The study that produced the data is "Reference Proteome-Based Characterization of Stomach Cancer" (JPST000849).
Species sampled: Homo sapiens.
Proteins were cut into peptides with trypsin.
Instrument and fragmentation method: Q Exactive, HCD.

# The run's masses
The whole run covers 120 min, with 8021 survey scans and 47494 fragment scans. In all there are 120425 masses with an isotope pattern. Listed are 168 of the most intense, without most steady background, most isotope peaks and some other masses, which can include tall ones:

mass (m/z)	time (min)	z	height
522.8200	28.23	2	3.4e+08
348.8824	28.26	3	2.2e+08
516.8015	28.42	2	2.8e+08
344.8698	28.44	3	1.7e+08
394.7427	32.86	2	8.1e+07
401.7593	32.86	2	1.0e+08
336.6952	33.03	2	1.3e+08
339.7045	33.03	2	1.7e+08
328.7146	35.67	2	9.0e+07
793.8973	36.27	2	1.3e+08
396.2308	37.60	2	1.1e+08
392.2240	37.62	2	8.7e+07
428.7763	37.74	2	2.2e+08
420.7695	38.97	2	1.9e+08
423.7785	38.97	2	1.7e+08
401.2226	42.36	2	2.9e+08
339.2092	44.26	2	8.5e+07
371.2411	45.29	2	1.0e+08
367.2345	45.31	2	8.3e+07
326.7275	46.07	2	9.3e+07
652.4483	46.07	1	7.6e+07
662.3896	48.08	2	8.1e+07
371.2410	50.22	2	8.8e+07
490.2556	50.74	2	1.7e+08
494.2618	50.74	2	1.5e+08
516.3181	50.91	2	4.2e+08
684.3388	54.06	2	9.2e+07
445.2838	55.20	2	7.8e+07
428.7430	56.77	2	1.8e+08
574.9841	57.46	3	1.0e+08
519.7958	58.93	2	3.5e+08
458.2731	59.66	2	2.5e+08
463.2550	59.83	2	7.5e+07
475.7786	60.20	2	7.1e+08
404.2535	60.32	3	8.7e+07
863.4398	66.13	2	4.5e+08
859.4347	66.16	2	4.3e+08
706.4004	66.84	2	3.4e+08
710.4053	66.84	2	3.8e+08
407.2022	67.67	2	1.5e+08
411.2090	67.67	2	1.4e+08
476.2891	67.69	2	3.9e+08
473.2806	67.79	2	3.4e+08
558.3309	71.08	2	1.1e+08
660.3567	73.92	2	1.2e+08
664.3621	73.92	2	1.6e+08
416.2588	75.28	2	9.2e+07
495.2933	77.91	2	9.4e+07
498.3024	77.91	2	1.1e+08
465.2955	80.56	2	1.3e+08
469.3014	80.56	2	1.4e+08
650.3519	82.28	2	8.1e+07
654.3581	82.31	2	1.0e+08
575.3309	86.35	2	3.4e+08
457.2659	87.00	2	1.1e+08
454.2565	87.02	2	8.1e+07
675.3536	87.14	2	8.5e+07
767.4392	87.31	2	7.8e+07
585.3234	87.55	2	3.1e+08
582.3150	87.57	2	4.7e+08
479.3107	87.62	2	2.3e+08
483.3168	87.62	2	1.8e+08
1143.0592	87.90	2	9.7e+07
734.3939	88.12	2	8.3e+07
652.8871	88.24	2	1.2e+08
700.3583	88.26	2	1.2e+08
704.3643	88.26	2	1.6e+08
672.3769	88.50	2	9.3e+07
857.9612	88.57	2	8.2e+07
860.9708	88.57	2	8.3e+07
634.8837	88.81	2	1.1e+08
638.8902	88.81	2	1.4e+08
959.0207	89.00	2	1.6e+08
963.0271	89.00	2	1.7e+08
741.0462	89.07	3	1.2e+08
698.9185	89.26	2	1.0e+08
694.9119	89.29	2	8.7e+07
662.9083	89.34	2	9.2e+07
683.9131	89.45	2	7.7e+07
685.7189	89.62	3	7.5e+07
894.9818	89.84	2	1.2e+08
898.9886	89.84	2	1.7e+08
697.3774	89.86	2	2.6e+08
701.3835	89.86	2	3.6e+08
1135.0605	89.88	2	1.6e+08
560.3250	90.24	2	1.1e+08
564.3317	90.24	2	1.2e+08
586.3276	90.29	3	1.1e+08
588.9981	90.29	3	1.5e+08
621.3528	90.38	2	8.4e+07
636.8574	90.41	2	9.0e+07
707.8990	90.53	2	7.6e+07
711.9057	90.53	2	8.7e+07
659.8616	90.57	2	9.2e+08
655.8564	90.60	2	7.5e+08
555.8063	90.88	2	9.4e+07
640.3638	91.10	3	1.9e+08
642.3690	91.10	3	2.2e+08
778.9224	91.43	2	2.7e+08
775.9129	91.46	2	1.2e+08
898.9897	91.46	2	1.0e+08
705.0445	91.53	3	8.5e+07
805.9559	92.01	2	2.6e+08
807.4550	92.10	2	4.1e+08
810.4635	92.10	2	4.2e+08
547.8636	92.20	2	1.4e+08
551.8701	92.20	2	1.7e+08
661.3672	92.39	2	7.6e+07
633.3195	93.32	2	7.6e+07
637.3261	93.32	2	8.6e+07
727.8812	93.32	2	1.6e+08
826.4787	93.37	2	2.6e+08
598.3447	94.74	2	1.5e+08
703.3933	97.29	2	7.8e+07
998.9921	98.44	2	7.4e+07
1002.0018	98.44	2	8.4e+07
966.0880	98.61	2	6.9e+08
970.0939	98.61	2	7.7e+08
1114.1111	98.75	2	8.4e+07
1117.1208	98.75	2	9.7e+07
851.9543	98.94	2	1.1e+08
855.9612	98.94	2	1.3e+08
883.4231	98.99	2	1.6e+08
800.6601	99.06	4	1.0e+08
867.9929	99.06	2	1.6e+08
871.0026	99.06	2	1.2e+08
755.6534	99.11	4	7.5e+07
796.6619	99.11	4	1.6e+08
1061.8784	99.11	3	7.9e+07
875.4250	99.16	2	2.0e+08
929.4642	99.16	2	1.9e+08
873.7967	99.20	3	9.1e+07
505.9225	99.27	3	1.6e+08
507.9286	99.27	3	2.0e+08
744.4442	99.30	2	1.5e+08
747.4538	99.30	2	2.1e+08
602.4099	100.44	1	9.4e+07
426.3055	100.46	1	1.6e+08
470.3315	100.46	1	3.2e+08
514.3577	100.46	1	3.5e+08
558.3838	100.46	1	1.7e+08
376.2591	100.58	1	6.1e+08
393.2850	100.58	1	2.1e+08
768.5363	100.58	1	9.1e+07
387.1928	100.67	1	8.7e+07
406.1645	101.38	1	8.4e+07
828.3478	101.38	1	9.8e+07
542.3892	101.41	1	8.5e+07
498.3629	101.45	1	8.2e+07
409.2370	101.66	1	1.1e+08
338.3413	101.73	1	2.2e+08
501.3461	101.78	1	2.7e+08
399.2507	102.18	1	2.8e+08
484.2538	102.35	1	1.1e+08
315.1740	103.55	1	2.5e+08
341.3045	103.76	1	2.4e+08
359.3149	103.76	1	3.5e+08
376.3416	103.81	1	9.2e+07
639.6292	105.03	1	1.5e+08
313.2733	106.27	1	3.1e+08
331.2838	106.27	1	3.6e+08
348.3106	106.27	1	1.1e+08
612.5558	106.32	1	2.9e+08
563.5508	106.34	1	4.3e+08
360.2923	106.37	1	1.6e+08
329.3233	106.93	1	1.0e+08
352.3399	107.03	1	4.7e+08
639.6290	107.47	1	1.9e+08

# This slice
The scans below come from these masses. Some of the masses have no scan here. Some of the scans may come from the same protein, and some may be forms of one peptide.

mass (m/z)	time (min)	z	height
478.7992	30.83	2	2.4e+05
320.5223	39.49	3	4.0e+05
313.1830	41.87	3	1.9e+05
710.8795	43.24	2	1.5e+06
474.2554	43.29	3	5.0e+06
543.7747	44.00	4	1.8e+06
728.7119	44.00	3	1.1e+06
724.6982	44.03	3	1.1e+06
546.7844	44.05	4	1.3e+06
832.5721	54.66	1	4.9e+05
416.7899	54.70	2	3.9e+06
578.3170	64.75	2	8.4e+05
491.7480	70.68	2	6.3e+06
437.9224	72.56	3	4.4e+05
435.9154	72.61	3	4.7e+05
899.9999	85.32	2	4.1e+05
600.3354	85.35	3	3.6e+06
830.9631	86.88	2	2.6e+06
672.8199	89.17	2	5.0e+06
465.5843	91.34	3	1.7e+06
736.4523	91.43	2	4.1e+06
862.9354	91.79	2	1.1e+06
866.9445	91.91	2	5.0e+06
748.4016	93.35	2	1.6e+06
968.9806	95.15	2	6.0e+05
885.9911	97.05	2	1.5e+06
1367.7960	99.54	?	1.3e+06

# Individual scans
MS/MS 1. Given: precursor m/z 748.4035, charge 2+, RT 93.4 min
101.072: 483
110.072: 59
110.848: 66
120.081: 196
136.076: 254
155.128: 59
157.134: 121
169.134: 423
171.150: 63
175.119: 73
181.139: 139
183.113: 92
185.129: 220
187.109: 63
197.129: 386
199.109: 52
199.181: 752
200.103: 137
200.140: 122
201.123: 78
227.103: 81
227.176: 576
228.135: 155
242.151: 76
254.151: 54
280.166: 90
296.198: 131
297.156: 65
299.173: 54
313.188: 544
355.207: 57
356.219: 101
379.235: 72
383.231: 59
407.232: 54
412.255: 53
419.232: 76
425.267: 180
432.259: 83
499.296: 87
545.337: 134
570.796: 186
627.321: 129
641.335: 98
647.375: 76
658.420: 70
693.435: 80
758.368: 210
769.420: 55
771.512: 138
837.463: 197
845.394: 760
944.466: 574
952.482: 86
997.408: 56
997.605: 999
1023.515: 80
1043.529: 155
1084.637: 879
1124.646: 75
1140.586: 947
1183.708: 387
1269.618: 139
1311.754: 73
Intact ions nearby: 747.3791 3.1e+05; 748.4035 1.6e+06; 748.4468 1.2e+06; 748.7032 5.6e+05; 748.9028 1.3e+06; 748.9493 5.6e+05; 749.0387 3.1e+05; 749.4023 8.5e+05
Annotation:
181.139  y1 +R[Label:13C(6)]
425.267  y3 +ML
627.321  y5 +SD
758.368  y6 +M
845.394  y7 +S
944.466  y8 +V
1043.529  y9 +V
1140.586  y10 +P
570.796  y10++
1269.618  y11 +E
227.176  b2 +LL
356.219  b3 +E
199.181  a2
296.198  int. PVV
383.231  int. PVVS
Assignment: LLEPVVSMSDMLR[Label:13C(6)] (0.99)
From: Vacuolar protein sorting-associated protein 4B (VPS4B, O75351)

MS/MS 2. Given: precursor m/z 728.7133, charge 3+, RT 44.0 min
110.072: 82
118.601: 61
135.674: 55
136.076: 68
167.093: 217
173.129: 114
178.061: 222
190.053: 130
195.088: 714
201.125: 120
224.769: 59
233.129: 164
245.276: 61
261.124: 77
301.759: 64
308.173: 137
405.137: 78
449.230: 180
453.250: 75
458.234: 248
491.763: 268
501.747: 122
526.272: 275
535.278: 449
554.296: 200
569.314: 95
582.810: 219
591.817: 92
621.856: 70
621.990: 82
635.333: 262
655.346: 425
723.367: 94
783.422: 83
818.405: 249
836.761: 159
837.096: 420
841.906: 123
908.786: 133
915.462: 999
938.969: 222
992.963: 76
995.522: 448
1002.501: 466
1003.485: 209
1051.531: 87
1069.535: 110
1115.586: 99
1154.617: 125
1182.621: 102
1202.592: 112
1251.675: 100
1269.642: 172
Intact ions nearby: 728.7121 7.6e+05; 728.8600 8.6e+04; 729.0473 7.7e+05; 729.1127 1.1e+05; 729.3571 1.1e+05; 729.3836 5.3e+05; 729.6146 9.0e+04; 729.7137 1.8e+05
Annotation:
453.250  y4
554.296  y5 +T
655.346  y6 +T
818.405  y7 +Y
915.462  y8 +P
458.234  y8++
1002.501  y9 +S
501.747  y9++
1115.586  y10 +L
1202.592  y11 +S
938.969  y17++
995.522  y18++ +L
195.088  b2 +GH
308.173  b3 +L
783.422  b7
491.763  b9++ +AQ
1069.535  b10 +S
535.278  b10++
1182.621  b11 +L
591.817  b11++
1269.642  b12 +S
635.333  b12++
449.230  y8-H2O++
1051.531  b10-H2O
526.272  b10-H2O++
582.810  b11-H2O++
1251.675  b12-H2O
167.093  a2
173.129  int. LS-CO
201.125  int. LS
233.129  int. PY-CO
261.124  int. PY
110.072  immonium H
136.076  immonium Y
Assignment: GHLSR[Label:13C(6)]PEAQSLSPYTTSANR[Label:13C(6)] (0.99)
From: Metastasis-associated protein MTA2 (MTA2, O94776)

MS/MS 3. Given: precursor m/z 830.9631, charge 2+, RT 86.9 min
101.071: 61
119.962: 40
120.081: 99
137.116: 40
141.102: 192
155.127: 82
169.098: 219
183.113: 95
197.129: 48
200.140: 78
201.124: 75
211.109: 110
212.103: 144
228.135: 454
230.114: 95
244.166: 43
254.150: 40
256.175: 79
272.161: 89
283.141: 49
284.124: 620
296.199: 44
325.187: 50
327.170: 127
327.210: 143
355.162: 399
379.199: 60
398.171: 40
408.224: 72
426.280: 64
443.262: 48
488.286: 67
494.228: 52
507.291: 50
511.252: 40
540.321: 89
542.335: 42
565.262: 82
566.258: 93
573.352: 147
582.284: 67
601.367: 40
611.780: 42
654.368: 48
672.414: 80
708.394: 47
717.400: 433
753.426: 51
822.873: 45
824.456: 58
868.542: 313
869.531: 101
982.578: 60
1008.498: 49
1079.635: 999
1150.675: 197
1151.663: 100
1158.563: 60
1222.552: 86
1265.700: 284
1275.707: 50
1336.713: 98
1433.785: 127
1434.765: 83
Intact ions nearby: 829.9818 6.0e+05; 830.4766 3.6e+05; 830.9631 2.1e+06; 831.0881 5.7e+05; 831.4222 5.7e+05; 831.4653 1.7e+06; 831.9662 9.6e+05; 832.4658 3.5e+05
Annotation:
155.127  y1 +K[Label:13C(6)15N(2)]
256.175  y2 +T
327.210  y3 +A
426.280  y4 +V
573.352  y5 +F
672.414  y6 +V
868.542  y8 +PV
982.578  y9 +N
1079.635  y10 +P
540.321  y10++
1150.675  y11 +A
1265.700  y12 +D
1433.785  y14 +PA
717.400  y14++
228.135  b2 +LN
325.187  b3 +P
511.252  b5 +AD
582.284  b6 +A
137.116  y1-H2O
708.394  y14-H2O++
211.109  b2-NH3
379.199  b4-NH3
494.228  b5-NH3
565.262  b6-NH3
200.140  a2
141.102  int. PA-CO
169.098  int. PA
197.129  int. PV
212.103  int. NP
254.150  int. VAT-H2O
272.161  int. VAT
283.141  int. NPA
284.124  int. PAD
296.199  int. PVV
355.162  int. PADA
408.224  int. PNPV
443.262  int. PVVF
507.291  int. PNPVV
542.335  int. PVVFV
566.258  int. PADAPN
120.081  immonium F
Assignment: LNPADAPNPVVFVATK[Label:13C(6)15N(2)] (0.99)
From: Metastasis-associated protein MTA2 (MTA2, O94776)

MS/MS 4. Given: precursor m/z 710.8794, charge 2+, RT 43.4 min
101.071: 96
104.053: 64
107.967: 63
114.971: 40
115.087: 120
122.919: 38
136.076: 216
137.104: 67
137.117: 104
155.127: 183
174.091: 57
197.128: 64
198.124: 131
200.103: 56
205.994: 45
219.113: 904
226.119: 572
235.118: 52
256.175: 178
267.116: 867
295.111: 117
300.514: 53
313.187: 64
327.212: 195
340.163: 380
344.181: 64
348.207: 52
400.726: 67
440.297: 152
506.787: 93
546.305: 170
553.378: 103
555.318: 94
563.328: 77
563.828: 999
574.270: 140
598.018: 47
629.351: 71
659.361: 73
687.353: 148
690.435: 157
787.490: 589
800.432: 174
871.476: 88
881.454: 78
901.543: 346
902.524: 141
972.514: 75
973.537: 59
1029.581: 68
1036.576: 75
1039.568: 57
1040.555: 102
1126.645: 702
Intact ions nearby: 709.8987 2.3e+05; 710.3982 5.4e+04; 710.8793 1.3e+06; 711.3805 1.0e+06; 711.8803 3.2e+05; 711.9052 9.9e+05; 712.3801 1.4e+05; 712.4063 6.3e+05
Annotation:
155.127  y1 +K[Label:13C(6)15N(2)]
256.175  y2 +T
327.212  y3 +A
440.297  y4 +I
553.378  y5 +I
690.435  y6 +H
787.490  y7 +P
901.543  y8 +N
1029.581  y9 +Q
1126.645  y10 +P
563.828  y10++
629.351  y11++ +M
295.111  b2 +YM
137.117  y1-H2O
506.787  y9-NH3++
555.318  y10-NH3++
267.116  a2
198.124  int. PQ-CO
226.119  int. PQ
235.118  int. PH
340.163  int. PQN
574.270  int. PQNPH
101.071  immonium Q
104.053  immonium M
136.076  immonium Y
Assignment: YMPQNPHIIATK[Label:13C(6)15N(2)] (0.99)
From: Histone-binding protein RBBP7 (RBBP7, Q16576)

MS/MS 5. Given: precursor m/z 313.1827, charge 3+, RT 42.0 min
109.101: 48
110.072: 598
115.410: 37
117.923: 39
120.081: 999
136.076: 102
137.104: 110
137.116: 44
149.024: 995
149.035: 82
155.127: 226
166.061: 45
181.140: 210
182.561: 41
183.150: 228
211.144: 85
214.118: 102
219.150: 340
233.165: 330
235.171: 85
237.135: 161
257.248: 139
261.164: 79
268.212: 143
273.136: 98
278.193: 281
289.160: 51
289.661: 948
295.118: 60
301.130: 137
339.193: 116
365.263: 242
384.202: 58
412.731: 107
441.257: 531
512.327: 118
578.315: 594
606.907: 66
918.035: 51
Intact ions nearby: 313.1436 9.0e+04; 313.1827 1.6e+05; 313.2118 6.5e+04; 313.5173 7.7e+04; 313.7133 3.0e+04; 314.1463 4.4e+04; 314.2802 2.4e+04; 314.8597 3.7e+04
Annotation:
181.140  y1 +R[Label:13C(6)]
278.193  y2 +P
441.257  y3 +Y
578.315  y4 +H
289.661  y4++
339.193  y5++ +V
412.731  y6++ +F
261.164  b2 +IF
233.165  a2
237.135  int. VH
273.136  int. HY-CO
301.130  int. HY
384.202  int. FVH
110.072  immonium H
120.081  immonium F
136.076  immonium Y
Assignment: IFVHYPR[Label:13C(6)] (0.99)
From: Evolutionarily conserved signaling intermediate in Toll pathway, mitochondrial (ECSIT, Q9BQ95)

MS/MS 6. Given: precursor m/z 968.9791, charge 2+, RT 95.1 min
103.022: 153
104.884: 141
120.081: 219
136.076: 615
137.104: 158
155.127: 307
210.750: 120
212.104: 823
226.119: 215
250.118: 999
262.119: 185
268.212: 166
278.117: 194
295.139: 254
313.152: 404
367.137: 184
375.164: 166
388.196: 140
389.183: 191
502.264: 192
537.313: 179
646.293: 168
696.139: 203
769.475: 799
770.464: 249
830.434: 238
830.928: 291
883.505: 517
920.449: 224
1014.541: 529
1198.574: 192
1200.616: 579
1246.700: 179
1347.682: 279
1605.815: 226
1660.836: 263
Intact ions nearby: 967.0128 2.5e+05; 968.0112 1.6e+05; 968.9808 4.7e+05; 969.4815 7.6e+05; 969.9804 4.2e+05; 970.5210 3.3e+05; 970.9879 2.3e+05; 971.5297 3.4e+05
Annotation:
155.127  y1 +K[Label:13C(6)15N(2)]
268.212  y2 +I
769.475  y6
883.505  y7 +N
1014.541  y8 +M
1200.616  y9 +W
1347.682  y10 +F
830.434  y13++ +PNT
278.117  b2 +NY
375.164  b3 +P
250.118  a2
212.104  int. PN
226.119  int. PQ
295.139  int. PNT-H2O
313.152  int. PNT
389.183  int. PQY
502.264  int. PQYL
646.293  int. PNTFW
120.081  immonium F
136.076  immonium Y
Assignment: NYPNTFWMNPQYLIK[Label:13C(6)15N(2)] (0.99)
From: Calpain-2 catalytic subunit (CAPN2, P17655)

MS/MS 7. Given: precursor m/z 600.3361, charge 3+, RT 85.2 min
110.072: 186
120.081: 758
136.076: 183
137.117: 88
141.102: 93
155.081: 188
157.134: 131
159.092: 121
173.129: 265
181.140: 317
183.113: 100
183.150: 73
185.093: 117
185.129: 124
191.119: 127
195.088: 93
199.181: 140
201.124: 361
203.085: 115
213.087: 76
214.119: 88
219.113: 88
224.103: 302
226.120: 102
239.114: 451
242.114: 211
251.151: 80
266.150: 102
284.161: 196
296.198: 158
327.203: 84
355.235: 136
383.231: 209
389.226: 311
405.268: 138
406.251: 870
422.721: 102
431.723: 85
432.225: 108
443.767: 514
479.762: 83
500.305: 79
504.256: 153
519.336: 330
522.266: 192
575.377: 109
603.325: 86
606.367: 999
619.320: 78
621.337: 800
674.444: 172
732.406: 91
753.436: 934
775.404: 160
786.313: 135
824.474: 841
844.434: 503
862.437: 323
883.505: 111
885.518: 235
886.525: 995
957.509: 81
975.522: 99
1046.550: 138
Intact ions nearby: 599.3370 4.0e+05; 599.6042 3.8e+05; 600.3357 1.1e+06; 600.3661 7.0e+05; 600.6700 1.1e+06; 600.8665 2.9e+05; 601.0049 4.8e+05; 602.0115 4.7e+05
Annotation:
181.140  y1 +R[Label:13C(6)]
406.251  y3 +PQ
519.336  y4 +L
606.367  y5 +S
753.436  y6 +F
824.474  y7 +A
239.114  b2 +TH
522.266  b5 +PSV
621.337  b6 +V
775.404  b8 +PG
862.437  b9 +S
431.723  b9++
975.522  b10 +I
389.226  y3-NH3
504.256  b5-H2O
603.325  b6-H2O
844.434  b9-H2O
422.721  b9-H2O++
957.509  b10-H2O
155.081  int. PG
157.134  int. IA-CO
173.129  int. SI-CO
183.113  int. SI-H2O
185.093  int. PS
185.129  int. IA
191.119  int. AF-CO
201.124  int. SI
219.113  int. AF
224.103  int. PGS-H2O
226.120  int. PQ
242.114  int. PGS
266.150  int. PSV-H2O
284.161  int. PSV
296.198  int. VVP
383.231  int. PSVV
110.072  immonium H
120.081  immonium F
Assignment: THPSVVPGSIAFSLPQR[Label:13C(6)] (0.99)
From: Vesicle-fusing ATPase (NSF, P46459)

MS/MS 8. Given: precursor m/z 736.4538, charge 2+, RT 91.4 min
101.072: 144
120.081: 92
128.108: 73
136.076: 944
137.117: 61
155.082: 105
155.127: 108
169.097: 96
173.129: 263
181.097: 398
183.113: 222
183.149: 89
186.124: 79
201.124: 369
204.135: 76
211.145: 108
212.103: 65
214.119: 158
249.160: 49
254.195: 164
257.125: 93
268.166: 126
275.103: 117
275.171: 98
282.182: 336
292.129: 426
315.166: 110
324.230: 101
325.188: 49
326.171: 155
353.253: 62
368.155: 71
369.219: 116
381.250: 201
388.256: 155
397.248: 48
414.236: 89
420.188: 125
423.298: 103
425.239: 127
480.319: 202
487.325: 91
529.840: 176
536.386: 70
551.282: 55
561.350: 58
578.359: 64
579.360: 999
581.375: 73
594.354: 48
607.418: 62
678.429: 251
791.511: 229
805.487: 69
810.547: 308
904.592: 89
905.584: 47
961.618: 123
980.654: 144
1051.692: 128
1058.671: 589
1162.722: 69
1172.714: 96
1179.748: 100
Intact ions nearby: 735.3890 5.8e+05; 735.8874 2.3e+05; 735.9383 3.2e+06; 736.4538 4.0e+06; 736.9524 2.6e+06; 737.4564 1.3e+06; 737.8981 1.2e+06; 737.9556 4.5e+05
Annotation:
155.127  y1 +K[Label:13C(6)15N(2)]
254.195  y2 +V
369.219  y3 +D
579.360  y5 +PL
678.429  y6 +V
791.511  y7 +L
904.592  y8 +L
961.618  y9 +G
1058.671  y10 +P
529.840  y10++
1172.714  y11 +N
201.124  b2 +VT
414.236  b4 +VN
137.117  y1-H2O
561.350  y5-H2O
183.113  b2-H2O
282.182  b3-H2O
551.282  b6-NH3
173.129  a2
155.082  int. PG
183.149  int. PL-CO
186.124  int. VN-CO
211.145  int. PL
212.103  int. NP
214.119  int. VN
268.166  int. PGL
315.166  int. TVN
326.171  int. PLD
381.250  int. PGLL
423.298  int. LLVP
425.239  int. VPLD
480.319  int. PGLLV
Assignment: VTVNPGLLVPLDVK[Label:13C(6)15N(2)] (0.99)
From: Keratin, type II cytoskeletal 80 (KRT80, Q6KB66) (or a close relative), a common contaminant

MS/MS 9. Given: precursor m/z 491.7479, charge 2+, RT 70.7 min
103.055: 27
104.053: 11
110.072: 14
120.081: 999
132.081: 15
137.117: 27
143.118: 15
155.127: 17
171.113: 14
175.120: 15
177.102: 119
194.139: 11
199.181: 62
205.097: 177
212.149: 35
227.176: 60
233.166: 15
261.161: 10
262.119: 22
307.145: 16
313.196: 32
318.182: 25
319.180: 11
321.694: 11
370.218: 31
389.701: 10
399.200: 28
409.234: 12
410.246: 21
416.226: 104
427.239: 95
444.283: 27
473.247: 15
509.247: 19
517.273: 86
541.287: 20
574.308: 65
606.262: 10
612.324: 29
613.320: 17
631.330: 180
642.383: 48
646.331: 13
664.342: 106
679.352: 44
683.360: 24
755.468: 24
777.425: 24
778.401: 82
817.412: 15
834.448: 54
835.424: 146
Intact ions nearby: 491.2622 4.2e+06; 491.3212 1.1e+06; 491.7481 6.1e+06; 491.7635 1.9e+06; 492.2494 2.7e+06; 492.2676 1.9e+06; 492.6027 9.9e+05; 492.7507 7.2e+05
Annotation:
155.127  y1 +K[Label:13C(6)15N(2)]
212.149  y2 +G
313.196  y3 +T
370.218  y4 +G
427.239  y5 +G
574.308  y6 +F
631.330  y7 +G
778.401  y8 +F
389.701  y8++
835.424  y9 +G
205.097  b2 +FG
137.117  y1-H2O
194.139  y2-H2O
409.234  y5-H2O
613.320  y7-H2O
817.412  y9-H2O
177.102  a2
262.119  int. GFG
120.081  immonium F
Assignment: FGFGFGGTGK[Label:13C(6)15N(2)] (0.99)
From: ATP-dependent RNA helicase DDX1 (DDX1, Q92499)

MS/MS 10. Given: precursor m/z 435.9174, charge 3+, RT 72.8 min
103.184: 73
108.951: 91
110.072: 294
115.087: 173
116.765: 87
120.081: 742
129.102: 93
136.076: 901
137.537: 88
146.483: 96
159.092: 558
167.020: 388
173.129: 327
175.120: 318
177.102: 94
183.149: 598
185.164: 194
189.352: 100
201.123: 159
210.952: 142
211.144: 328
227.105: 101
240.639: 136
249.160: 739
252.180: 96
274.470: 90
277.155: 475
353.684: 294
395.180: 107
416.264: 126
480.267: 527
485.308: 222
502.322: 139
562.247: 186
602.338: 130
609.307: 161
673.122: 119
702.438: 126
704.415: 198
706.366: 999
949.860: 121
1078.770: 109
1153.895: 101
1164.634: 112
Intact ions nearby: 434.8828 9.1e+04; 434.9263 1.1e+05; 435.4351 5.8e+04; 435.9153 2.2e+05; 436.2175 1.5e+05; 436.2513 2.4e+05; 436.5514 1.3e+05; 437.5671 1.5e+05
Annotation:
175.120  y1 +R
480.267  y4 +PHA
240.639  y4++
609.307  y5 +E
706.366  y6 +P
353.684  y6++
277.155  b2 +IY
249.160  a2
183.149  int. IP-CO
211.144  int. IP
110.072  immonium H
136.076  immonium Y
Assignment: IYIPLPEPHAR (0.95)
From: Vacuolar protein sorting-associated protein 4B (VPS4B, O75351)

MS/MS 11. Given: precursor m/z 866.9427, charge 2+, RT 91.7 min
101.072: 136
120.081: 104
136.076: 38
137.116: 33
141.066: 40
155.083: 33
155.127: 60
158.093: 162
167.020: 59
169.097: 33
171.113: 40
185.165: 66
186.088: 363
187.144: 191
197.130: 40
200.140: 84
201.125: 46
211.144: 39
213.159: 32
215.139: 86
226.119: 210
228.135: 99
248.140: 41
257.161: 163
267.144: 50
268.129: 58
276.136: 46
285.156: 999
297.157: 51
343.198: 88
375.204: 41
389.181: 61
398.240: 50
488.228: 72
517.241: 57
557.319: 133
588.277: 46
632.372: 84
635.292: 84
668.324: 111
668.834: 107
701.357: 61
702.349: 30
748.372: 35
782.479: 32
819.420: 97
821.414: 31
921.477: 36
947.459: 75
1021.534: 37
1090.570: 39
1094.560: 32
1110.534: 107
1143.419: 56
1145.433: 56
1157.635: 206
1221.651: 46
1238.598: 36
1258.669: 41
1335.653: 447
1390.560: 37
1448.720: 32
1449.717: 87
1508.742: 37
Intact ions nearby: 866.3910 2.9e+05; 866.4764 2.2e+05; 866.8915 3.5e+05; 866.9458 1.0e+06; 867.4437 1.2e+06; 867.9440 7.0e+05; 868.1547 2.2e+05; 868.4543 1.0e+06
Annotation:
155.127  y1 +K[Label:13C(6)15N(2)]
488.228  y4 +SMD
635.292  y5 +F
748.372  y6 +L
819.420  y7 +A
947.459  y8 +Q
1110.534  y9 +Y
1238.598  y10 +Q
1335.653  y11 +P
668.324  y11++
1448.720  y12 +I
186.088  b2 +NA
285.156  b3 +V
398.240  b4 +I
137.116  y1-H2O
267.144  b3-H2O
268.129  b3-NH3
158.093  a2
257.161  a3
171.113  int. AV
185.165  int. VI-CO
211.144  int. IP
213.159  int. VI
226.119  int. PQ
389.181  int. PQY
517.241  int. PQYQ
588.277  int. PQYQA
701.357  int. PQYQAL
101.072  immonium Q
120.081  immonium F
136.076  immonium Y
Assignment: NAVIPQYQALFSMDK[Label:13C(6)15N(2)] (0.99)
From: ATP-dependent clpX-like chaperone, mitochondrial (CLPX, O76031)

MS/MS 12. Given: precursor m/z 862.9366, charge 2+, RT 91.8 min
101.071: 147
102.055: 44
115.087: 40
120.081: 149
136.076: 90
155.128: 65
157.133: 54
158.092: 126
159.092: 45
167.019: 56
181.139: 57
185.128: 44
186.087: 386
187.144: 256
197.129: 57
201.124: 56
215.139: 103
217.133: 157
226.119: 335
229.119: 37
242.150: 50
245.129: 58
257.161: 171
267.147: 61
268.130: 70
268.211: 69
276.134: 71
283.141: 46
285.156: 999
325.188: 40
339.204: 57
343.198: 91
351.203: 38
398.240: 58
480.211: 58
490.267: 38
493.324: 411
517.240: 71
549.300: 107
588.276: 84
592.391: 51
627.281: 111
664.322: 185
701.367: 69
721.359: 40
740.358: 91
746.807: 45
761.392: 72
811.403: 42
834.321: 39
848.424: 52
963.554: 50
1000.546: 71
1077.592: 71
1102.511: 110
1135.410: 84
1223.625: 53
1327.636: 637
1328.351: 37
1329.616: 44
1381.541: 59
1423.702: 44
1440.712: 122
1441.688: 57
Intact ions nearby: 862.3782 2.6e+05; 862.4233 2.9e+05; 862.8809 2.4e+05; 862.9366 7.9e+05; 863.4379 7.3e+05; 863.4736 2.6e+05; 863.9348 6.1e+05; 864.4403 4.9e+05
Compared with scan 11, the neutral mass is about 8.01 Da lighter. Shared peaks include that scan's b2, b3 and b4. Shifted by that mass: scan 11's y4 to 480.211, y5 to 627.281, y6 to 740.358, y7 to 811.403, y11 to 1327.636.
Annotation:
480.211  y4
627.281  y5 +F
740.358  y6 +L
811.403  y7 +A
1327.636  y11
664.322  y11++
1440.712  y12 +I
186.087  b2 +NA
285.156  b3 +V
398.240  b4 +I
1423.702  y12-NH3
761.392  y13-H2O++
267.147  b3-H2O
268.130  b3-NH3
158.092  a2
257.161  a3
157.133  int. AL-CO
185.128  int. AL
226.119  int. PQ
339.204  int. IPQ
517.240  int. PQYQ
588.276  int. PQYQA
701.367  int. PQYQAL
101.071  immonium Q
120.081  immonium F
136.076  immonium Y
Assignment: NAVIPQYQALFSMDK (0.99)
From: ATP-dependent clpX-like chaperone, mitochondrial (CLPX, O76031)

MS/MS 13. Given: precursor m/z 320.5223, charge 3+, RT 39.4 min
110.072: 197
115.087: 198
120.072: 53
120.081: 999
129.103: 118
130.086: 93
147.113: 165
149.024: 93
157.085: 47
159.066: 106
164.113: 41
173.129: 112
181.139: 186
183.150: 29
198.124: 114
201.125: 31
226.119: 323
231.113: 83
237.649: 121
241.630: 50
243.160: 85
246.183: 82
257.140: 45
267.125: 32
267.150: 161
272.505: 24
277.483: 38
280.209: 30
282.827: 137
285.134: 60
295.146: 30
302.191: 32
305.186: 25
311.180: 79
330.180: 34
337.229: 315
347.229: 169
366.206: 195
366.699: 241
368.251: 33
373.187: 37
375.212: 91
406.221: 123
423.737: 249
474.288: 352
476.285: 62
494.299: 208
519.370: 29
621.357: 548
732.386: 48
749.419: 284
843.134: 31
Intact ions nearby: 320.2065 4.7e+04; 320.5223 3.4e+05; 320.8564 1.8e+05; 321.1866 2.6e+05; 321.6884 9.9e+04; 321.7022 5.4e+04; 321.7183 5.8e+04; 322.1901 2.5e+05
Annotation:
181.139  y1 +R[Label:13C(6)]
280.209  y2 +V
337.229  y3 +G
474.288  y4 +H
237.649  y4++
621.357  y5 +F
311.180  y5++
749.419  y6 +Q
375.212  y6++
423.737  y7++ +P
282.827  y7+++
164.113  y1-NH3
732.386  y6-NH3
366.699  y6-NH3++
183.150  a2
198.124  int. PQ-CO
226.119  int. PQ
257.140  int. FH-CO
285.134  int. FH
373.187  int. PQF
110.072  immonium H
120.081  immonium F
Assignment: LPQFHGVR[Label:13C(6)] (0.99)
From: ORM1-like protein 2 (ORMDL2, Q53FV1)

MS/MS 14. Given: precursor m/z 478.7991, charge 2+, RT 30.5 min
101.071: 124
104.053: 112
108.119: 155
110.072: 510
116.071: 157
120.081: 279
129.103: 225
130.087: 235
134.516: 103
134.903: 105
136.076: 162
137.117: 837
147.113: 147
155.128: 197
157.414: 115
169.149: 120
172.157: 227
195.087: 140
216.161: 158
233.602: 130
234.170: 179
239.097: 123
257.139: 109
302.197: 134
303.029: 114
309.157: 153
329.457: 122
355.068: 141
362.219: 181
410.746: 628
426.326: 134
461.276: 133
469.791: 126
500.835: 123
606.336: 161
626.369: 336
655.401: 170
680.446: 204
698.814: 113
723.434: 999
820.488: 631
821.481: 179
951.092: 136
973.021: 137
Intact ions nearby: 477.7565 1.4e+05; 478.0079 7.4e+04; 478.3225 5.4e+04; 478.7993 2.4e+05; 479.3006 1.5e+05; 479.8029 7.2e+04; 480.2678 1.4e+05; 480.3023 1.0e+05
Annotation:
155.128  y1 +K[Label:13C(6)15N(2)]
302.197  y2 +F
626.369  y5 +PNL
723.434  y6 +P
362.219  y6++
820.488  y7 +P
410.746  y7++
234.170  b2 +K[Label:13C(6)15N(2)]P
655.401  b6
137.117  y1-H2O
216.161  b2-H2O
469.791  p-H2O++
309.157  int. PPN
120.081  immonium F
Assignment: K[Label:13C(6)15N(2)]PPPNLFK[Label:13C(6)15N(2)] (0.99)
From: Calpain-2 catalytic subunit (CAPN2, P17655)

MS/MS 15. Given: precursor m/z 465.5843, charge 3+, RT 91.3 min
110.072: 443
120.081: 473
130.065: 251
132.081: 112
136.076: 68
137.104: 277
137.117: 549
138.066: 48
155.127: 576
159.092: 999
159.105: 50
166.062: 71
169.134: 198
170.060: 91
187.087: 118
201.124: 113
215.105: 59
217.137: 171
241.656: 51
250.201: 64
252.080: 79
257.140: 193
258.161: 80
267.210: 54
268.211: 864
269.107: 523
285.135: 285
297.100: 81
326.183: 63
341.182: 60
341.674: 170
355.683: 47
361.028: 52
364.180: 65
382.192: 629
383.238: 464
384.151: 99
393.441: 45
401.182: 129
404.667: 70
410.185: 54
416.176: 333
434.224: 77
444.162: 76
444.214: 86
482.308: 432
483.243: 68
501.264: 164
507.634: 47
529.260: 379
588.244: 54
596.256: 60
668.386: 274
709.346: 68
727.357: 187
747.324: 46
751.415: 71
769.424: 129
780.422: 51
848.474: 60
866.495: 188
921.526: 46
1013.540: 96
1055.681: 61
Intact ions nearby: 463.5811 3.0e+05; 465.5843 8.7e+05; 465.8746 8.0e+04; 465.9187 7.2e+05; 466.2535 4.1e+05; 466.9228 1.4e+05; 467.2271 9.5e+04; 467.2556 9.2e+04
Annotation:
155.127  y1 +K[Label:13C(6)15N(2)]
268.211  y2 +L
383.238  y3 +D
482.308  y4 +V
241.656  y4++
668.386  y5 +W
769.424  y6 +T
866.495  y7 +P
1013.540  y8 +F
382.192  b3 +IMH
529.260  b4 +F
727.357  b6 +PT
364.180  b6++
137.117  y1-H2O
250.201  y2-H2O
326.183  y5-NH3++
751.415  y6-H2O
848.474  y7-H2O
709.346  b6-H2O
217.137  a2
501.264  a4
215.105  int. VD
257.140  int. HF-CO
269.107  int. MH
285.135  int. HF
401.182  int. WVD
416.176  int. MHF
110.072  immonium H
120.081  immonium F
159.092  immonium W
Assignment: IMHFPTWVDLK[Label:13C(6)15N(2)] (0.99)
From: ATP-dependent RNA helicase DDX1 (DDX1, Q92499)

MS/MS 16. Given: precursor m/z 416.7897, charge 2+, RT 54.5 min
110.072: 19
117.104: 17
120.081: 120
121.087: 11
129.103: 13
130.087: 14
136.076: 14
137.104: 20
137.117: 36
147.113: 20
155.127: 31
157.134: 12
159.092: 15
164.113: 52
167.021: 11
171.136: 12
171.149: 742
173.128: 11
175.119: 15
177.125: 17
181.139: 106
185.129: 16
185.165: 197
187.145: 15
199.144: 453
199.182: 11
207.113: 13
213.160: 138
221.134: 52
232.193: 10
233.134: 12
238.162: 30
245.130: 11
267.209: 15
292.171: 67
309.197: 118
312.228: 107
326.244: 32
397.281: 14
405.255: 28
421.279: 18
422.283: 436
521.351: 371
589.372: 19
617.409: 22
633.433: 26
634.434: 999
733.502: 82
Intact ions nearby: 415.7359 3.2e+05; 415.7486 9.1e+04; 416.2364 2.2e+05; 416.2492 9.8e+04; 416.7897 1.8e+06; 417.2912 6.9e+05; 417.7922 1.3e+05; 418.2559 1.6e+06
Annotation:
181.139  y1 +R[Label:13C(6)]
238.162  y2 +G
309.197  y3 +A
422.283  y4 +L
521.351  y5 +V
634.434  y6 +L
733.502  y7 +V
199.144  b2 +VV
312.228  b3 +L
164.113  y1-NH3
221.134  y2-NH3
292.171  y3-NH3
405.255  y4-NH3
617.409  y6-NH3
171.149  a2
157.134  int. LA-CO
185.129  int. LA
185.165  int. VL-CO
213.160  int. VL
326.244  int. LVL
397.281  int. LVLA
Assignment: VVLVLAGR[Label:13C(6)] (0.99)
From: Large ribosomal subunit protein eL27 (RPL27, P61353)

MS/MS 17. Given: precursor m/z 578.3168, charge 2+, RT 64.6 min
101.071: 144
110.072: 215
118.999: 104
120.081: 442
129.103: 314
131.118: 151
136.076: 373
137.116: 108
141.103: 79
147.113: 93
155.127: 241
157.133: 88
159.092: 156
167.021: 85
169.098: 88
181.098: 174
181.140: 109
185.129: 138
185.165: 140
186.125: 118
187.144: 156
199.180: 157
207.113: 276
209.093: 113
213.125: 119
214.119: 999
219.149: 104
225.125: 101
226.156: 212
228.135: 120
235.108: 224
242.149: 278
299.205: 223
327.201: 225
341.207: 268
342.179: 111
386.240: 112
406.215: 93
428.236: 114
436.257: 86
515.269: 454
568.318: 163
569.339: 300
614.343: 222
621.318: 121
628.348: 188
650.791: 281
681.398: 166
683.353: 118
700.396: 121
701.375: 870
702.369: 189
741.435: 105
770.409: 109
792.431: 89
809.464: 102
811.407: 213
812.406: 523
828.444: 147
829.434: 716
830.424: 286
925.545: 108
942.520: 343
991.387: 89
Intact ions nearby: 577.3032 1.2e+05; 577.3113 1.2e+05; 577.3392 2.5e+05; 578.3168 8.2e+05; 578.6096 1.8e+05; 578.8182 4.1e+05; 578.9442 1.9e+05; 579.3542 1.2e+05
Annotation:
155.127  y1 +K[Label:13C(6)15N(2)]
341.207  y2 +W
428.236  y3 +S
515.269  y4 +S
614.343  y5 +V
701.375  y6 +S
829.434  y7 +Q
942.520  y8 +I
214.119  b3 +GGV
327.201  b4 +I
137.116  y1-H2O
683.353  y6-H2O
342.179  y6-H2O++
811.407  y7-H2O
812.406  y7-NH3
406.215  y7-H2O++
186.125  a3
242.149  int. IQ
101.071  immonium Q
159.092  immonium W
Assignment: GGVIQSVSSWK[Label:13C(6)15N(2)] (0.99)
From: Protein ARK2N (ARK2N, Q96B23)

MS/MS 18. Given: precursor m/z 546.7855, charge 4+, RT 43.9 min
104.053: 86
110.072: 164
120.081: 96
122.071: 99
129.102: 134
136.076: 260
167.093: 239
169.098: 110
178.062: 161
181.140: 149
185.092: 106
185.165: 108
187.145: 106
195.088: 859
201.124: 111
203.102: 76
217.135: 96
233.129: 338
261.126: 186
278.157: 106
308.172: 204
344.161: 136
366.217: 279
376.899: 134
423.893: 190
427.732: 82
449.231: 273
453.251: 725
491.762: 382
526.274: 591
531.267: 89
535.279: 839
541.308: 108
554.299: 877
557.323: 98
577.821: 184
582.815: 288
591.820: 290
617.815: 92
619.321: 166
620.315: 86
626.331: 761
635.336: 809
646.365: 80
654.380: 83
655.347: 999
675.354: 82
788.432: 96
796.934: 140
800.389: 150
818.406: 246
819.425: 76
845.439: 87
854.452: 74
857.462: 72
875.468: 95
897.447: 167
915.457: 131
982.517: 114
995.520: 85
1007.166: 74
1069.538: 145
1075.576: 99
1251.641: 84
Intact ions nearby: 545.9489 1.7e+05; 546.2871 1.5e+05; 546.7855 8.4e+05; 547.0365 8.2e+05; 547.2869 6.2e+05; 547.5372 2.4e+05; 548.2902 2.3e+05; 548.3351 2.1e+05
Same neutral mass as scan 2, in a different charge state and at about the same time. Recurring here: scan 2's b11++, b12++, y4, y5, y6, y7, y8 and y18++.
Annotation:
181.140  y1 +R[Label:13C(6)]
366.217  y3 +AN
453.251  y4 +S
554.299  y5 +T
655.347  y6 +T
818.406  y7 +Y
915.457  y8 +P
626.331  y17+++
995.520  y18++ +L
195.088  b2 +GH
308.172  b3 +L
557.323  b5 +SR[Label:13C(6)]
654.380  b6 +P
854.452  b8 +EA
427.732  b8++
982.517  b9 +Q
491.762  b9++
1069.538  b10 +S
535.279  b10++
591.820  b11++ +L
635.336  b12++ +S
423.893  b12+++
278.157  y2-NH3
800.389  y7-H2O
897.447  y8-H2O
449.231  y8-H2O++
526.274  b10-H2O++
582.815  b11-H2O++
1251.641  b12-H2O
675.354  b13-NH3++
167.093  a2
185.092  int. SP
201.124  int. LS
203.102  int. TT
233.129  int. PY-CO
261.126  int. PY
110.072  immonium H
136.076  immonium Y
Assignment: GHLSR[Label:13C(6)]PEAQSLSPYTTSANR[Label:13C(6)] (0.99)
From: Metastasis-associated protein MTA2 (MTA2, O94776)

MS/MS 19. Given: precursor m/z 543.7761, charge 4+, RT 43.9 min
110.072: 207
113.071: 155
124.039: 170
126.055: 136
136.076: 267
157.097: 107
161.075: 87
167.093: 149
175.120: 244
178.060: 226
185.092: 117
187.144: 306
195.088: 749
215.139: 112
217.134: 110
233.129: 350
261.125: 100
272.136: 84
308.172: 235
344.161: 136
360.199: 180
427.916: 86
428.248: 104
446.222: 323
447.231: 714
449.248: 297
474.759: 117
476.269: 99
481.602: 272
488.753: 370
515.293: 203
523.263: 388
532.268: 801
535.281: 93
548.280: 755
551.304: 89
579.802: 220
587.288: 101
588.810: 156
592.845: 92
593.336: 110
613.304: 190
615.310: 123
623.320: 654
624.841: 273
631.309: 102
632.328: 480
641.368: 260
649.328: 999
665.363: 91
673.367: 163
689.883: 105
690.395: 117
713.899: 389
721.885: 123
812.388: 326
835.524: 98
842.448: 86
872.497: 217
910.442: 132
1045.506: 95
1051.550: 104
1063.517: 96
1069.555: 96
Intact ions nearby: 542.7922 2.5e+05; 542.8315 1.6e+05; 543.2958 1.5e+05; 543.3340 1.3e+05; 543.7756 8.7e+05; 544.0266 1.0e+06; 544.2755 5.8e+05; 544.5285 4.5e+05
Annotation:
175.120  y1 +R
360.199  y3 +AN
447.231  y4 +S
548.280  y5 +T
649.328  y6 +T
812.388  y7 +Y
195.088  b2 +GH
308.172  b3 +L
551.304  b5 +SR
488.753  b9++
532.268  b10++ +S
588.810  b11++ +L
632.328  b12++ +S
272.136  y2-NH3
446.222  y8-H2O++
523.263  b10-H2O++
579.802  b11-H2O++
623.320  b12-H2O++
167.093  a2
157.097  int. SP-CO
185.092  int. SP
233.129  int. PY-CO
261.125  int. PY
110.072  immonium H
136.076  immonium Y
Assignment: GHLSRPEAQSLSPYTTSANR (0.99)
From: Metastasis-associated protein MTA2 (MTA2, O94776)

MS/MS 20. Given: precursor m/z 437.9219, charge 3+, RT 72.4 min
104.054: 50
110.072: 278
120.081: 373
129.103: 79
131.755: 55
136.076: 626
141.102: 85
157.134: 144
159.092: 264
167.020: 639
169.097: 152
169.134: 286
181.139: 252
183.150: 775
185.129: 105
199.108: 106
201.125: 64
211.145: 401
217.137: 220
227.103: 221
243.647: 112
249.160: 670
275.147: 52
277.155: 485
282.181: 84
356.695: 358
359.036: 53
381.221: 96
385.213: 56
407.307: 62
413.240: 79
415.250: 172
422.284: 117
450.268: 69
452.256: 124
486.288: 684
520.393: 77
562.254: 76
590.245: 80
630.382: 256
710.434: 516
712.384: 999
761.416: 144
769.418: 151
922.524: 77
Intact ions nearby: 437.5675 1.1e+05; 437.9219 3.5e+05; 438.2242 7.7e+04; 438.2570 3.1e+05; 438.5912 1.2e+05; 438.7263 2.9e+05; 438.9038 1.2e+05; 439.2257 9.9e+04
Against scan 10, the neutral mass is about 6.01 Da heavier. Recurring here: scan 10's b2. Moved by the same mass, divided by the ion's charge: that scan's y1 to 181.139, y4 to 486.288, y4++ to 243.647, y6 to 712.384, y6++ to 356.695.
Annotation:
181.139  y1 +R[Label:13C(6)]
486.288  y4 +PHA
243.647  y4++
712.384  y6 +PE
356.695  y6++
413.240  y7++ +L
922.524  y8 +P
277.155  b2 +IY
249.160  a2
183.150  int. IP-CO
199.108  int. PE-CO
211.145  int. IP
227.103  int. PE
110.072  immonium H
136.076  immonium Y
Assignment: IYIPLPEPHAR[Label:13C(6)] (0.99)
From: Vacuolar protein sorting-associated protein 4B (VPS4B, O75351)

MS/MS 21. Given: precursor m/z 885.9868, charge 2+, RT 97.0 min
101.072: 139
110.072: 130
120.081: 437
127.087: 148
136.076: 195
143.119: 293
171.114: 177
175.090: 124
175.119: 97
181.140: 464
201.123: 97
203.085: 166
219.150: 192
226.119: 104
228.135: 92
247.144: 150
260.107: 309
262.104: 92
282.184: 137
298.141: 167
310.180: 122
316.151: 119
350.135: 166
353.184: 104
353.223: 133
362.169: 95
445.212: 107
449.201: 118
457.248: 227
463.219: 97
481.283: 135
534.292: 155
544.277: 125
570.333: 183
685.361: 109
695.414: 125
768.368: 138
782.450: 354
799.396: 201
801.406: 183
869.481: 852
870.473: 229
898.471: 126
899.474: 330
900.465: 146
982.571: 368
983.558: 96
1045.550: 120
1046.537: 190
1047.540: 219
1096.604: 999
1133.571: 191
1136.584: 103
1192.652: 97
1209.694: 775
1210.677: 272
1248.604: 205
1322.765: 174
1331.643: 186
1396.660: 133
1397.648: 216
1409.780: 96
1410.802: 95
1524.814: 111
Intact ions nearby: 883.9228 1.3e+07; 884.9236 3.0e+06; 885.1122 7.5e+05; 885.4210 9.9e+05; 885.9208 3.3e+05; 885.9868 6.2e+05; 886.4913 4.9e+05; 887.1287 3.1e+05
Annotation:
181.140  y1 +R[Label:13C(6)]
282.184  y2 +T
353.223  y3 +A
481.283  y4 +Q
695.414  y6 +TL
782.450  y7 +S
869.481  y8 +S
982.571  y9 +L
1096.604  y10 +N
1209.694  y11 +L
1322.765  y12 +L
1409.780  y13 +S
1524.814  y14 +D
247.144  b2 +VF
362.169  b3 +D
449.201  b4 +S
1192.652  y11-NH3
544.277  b5-H2O
219.150  a2
201.123  int. SL
228.135  int. LN
298.141  int. DSL-H2O
316.151  int. DSL
350.135  int. FDS
463.219  int. FDSL
101.072  immonium Q
120.081  immonium F
Assignment: VFDSLLNLSSTLQATR[Label:13C(6)] (0.99)
From: Claudin-1 (CLDN1, O95832)

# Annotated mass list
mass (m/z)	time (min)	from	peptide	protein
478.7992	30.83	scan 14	K[Label:13C(6)15N(2)]PPPNLFK[Label:13C(6)15N(2)]	CAPN2
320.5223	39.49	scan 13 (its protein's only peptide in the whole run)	LPQFHGVR[Label:13C(6)]	ORMDL2 (rests on one peptide)
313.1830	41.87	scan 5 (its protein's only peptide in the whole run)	IFVHYPR[Label:13C(6)]	ECSIT (rests on one peptide)
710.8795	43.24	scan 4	YMPQNPHIIATK[Label:13C(6)15N(2)]	RBBP7
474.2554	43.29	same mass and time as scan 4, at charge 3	YMPQNPHIIATK[Label:13C(6)15N(2)]	RBBP7
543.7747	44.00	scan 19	GHLSRPEAQSLSPYTTSANR	MTA2
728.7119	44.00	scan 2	GHLSR[Label:13C(6)]PEAQSLSPYTTSANR[Label:13C(6)]	MTA2
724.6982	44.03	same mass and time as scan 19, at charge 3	GHLSRPEAQSLSPYTTSANR	MTA2
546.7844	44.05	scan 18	GHLSR[Label:13C(6)]PEAQSLSPYTTSANR[Label:13C(6)]	MTA2
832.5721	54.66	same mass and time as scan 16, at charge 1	VVLVLAGR[Label:13C(6)]	RPL27
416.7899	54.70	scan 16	VVLVLAGR[Label:13C(6)]	RPL27
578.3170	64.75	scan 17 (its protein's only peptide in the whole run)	GGVIQSVSSWK[Label:13C(6)15N(2)]	ARK2N (rests on one peptide)
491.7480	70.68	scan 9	FGFGFGGTGK[Label:13C(6)15N(2)]	DDX1
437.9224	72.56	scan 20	IYIPLPEPHAR[Label:13C(6)]	VPS4B
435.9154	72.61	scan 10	IYIPLPEPHAR	VPS4B
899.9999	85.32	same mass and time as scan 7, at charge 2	THPSVVPGSIAFSLPQR[Label:13C(6)]	NSF
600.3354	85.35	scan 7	THPSVVPGSIAFSLPQR[Label:13C(6)]	NSF
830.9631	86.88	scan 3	LNPADAPNPVVFVATK[Label:13C(6)15N(2)]	MTA2
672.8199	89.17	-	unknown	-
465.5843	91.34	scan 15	IMHFPTWVDLK[Label:13C(6)15N(2)]	DDX1
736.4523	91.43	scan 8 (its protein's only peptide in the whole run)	VTVNPGLLVPLDVK[Label:13C(6)15N(2)]	KRT80 (or a close relative), a contaminant (rests on one peptide)
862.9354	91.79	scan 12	NAVIPQYQALFSMDK	CLPX
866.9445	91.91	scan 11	NAVIPQYQALFSMDK[Label:13C(6)15N(2)]	CLPX
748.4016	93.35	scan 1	LLEPVVSMSDMLR[Label:13C(6)]	VPS4B
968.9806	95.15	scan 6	NYPNTFWMNPQYLIK[Label:13C(6)15N(2)]	CAPN2
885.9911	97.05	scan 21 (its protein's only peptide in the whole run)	VFDSLLNLSSTLQATR[Label:13C(6)]	CLDN1 (rests on one peptide)
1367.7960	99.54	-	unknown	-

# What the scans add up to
- Scans 1, 10 and 20: 2 peptides of Vacuolar protein sorting-associated protein 4B (VPS4B, O75351). These scans cover residues 296-306 and 404-416 of its 444 residues.
- Scans 2, 3, 18 and 19: 2 peptides of Metastasis-associated protein MTA2 (MTA2, O94776). These scans cover residues 424-443 and 596-611 of its 668 residues.
- Scans 6 and 14: 2 peptides of Calpain-2 catalytic subunit (CAPN2, P17655). These scans cover residues 219-226 and 376-390 of its 700 residues.
- Scans 9 and 15: 2 peptides of ATP-dependent RNA helicase DDX1 (DDX1, Q92499). These scans cover residues 163-172 and 422-432 of its 740 residues.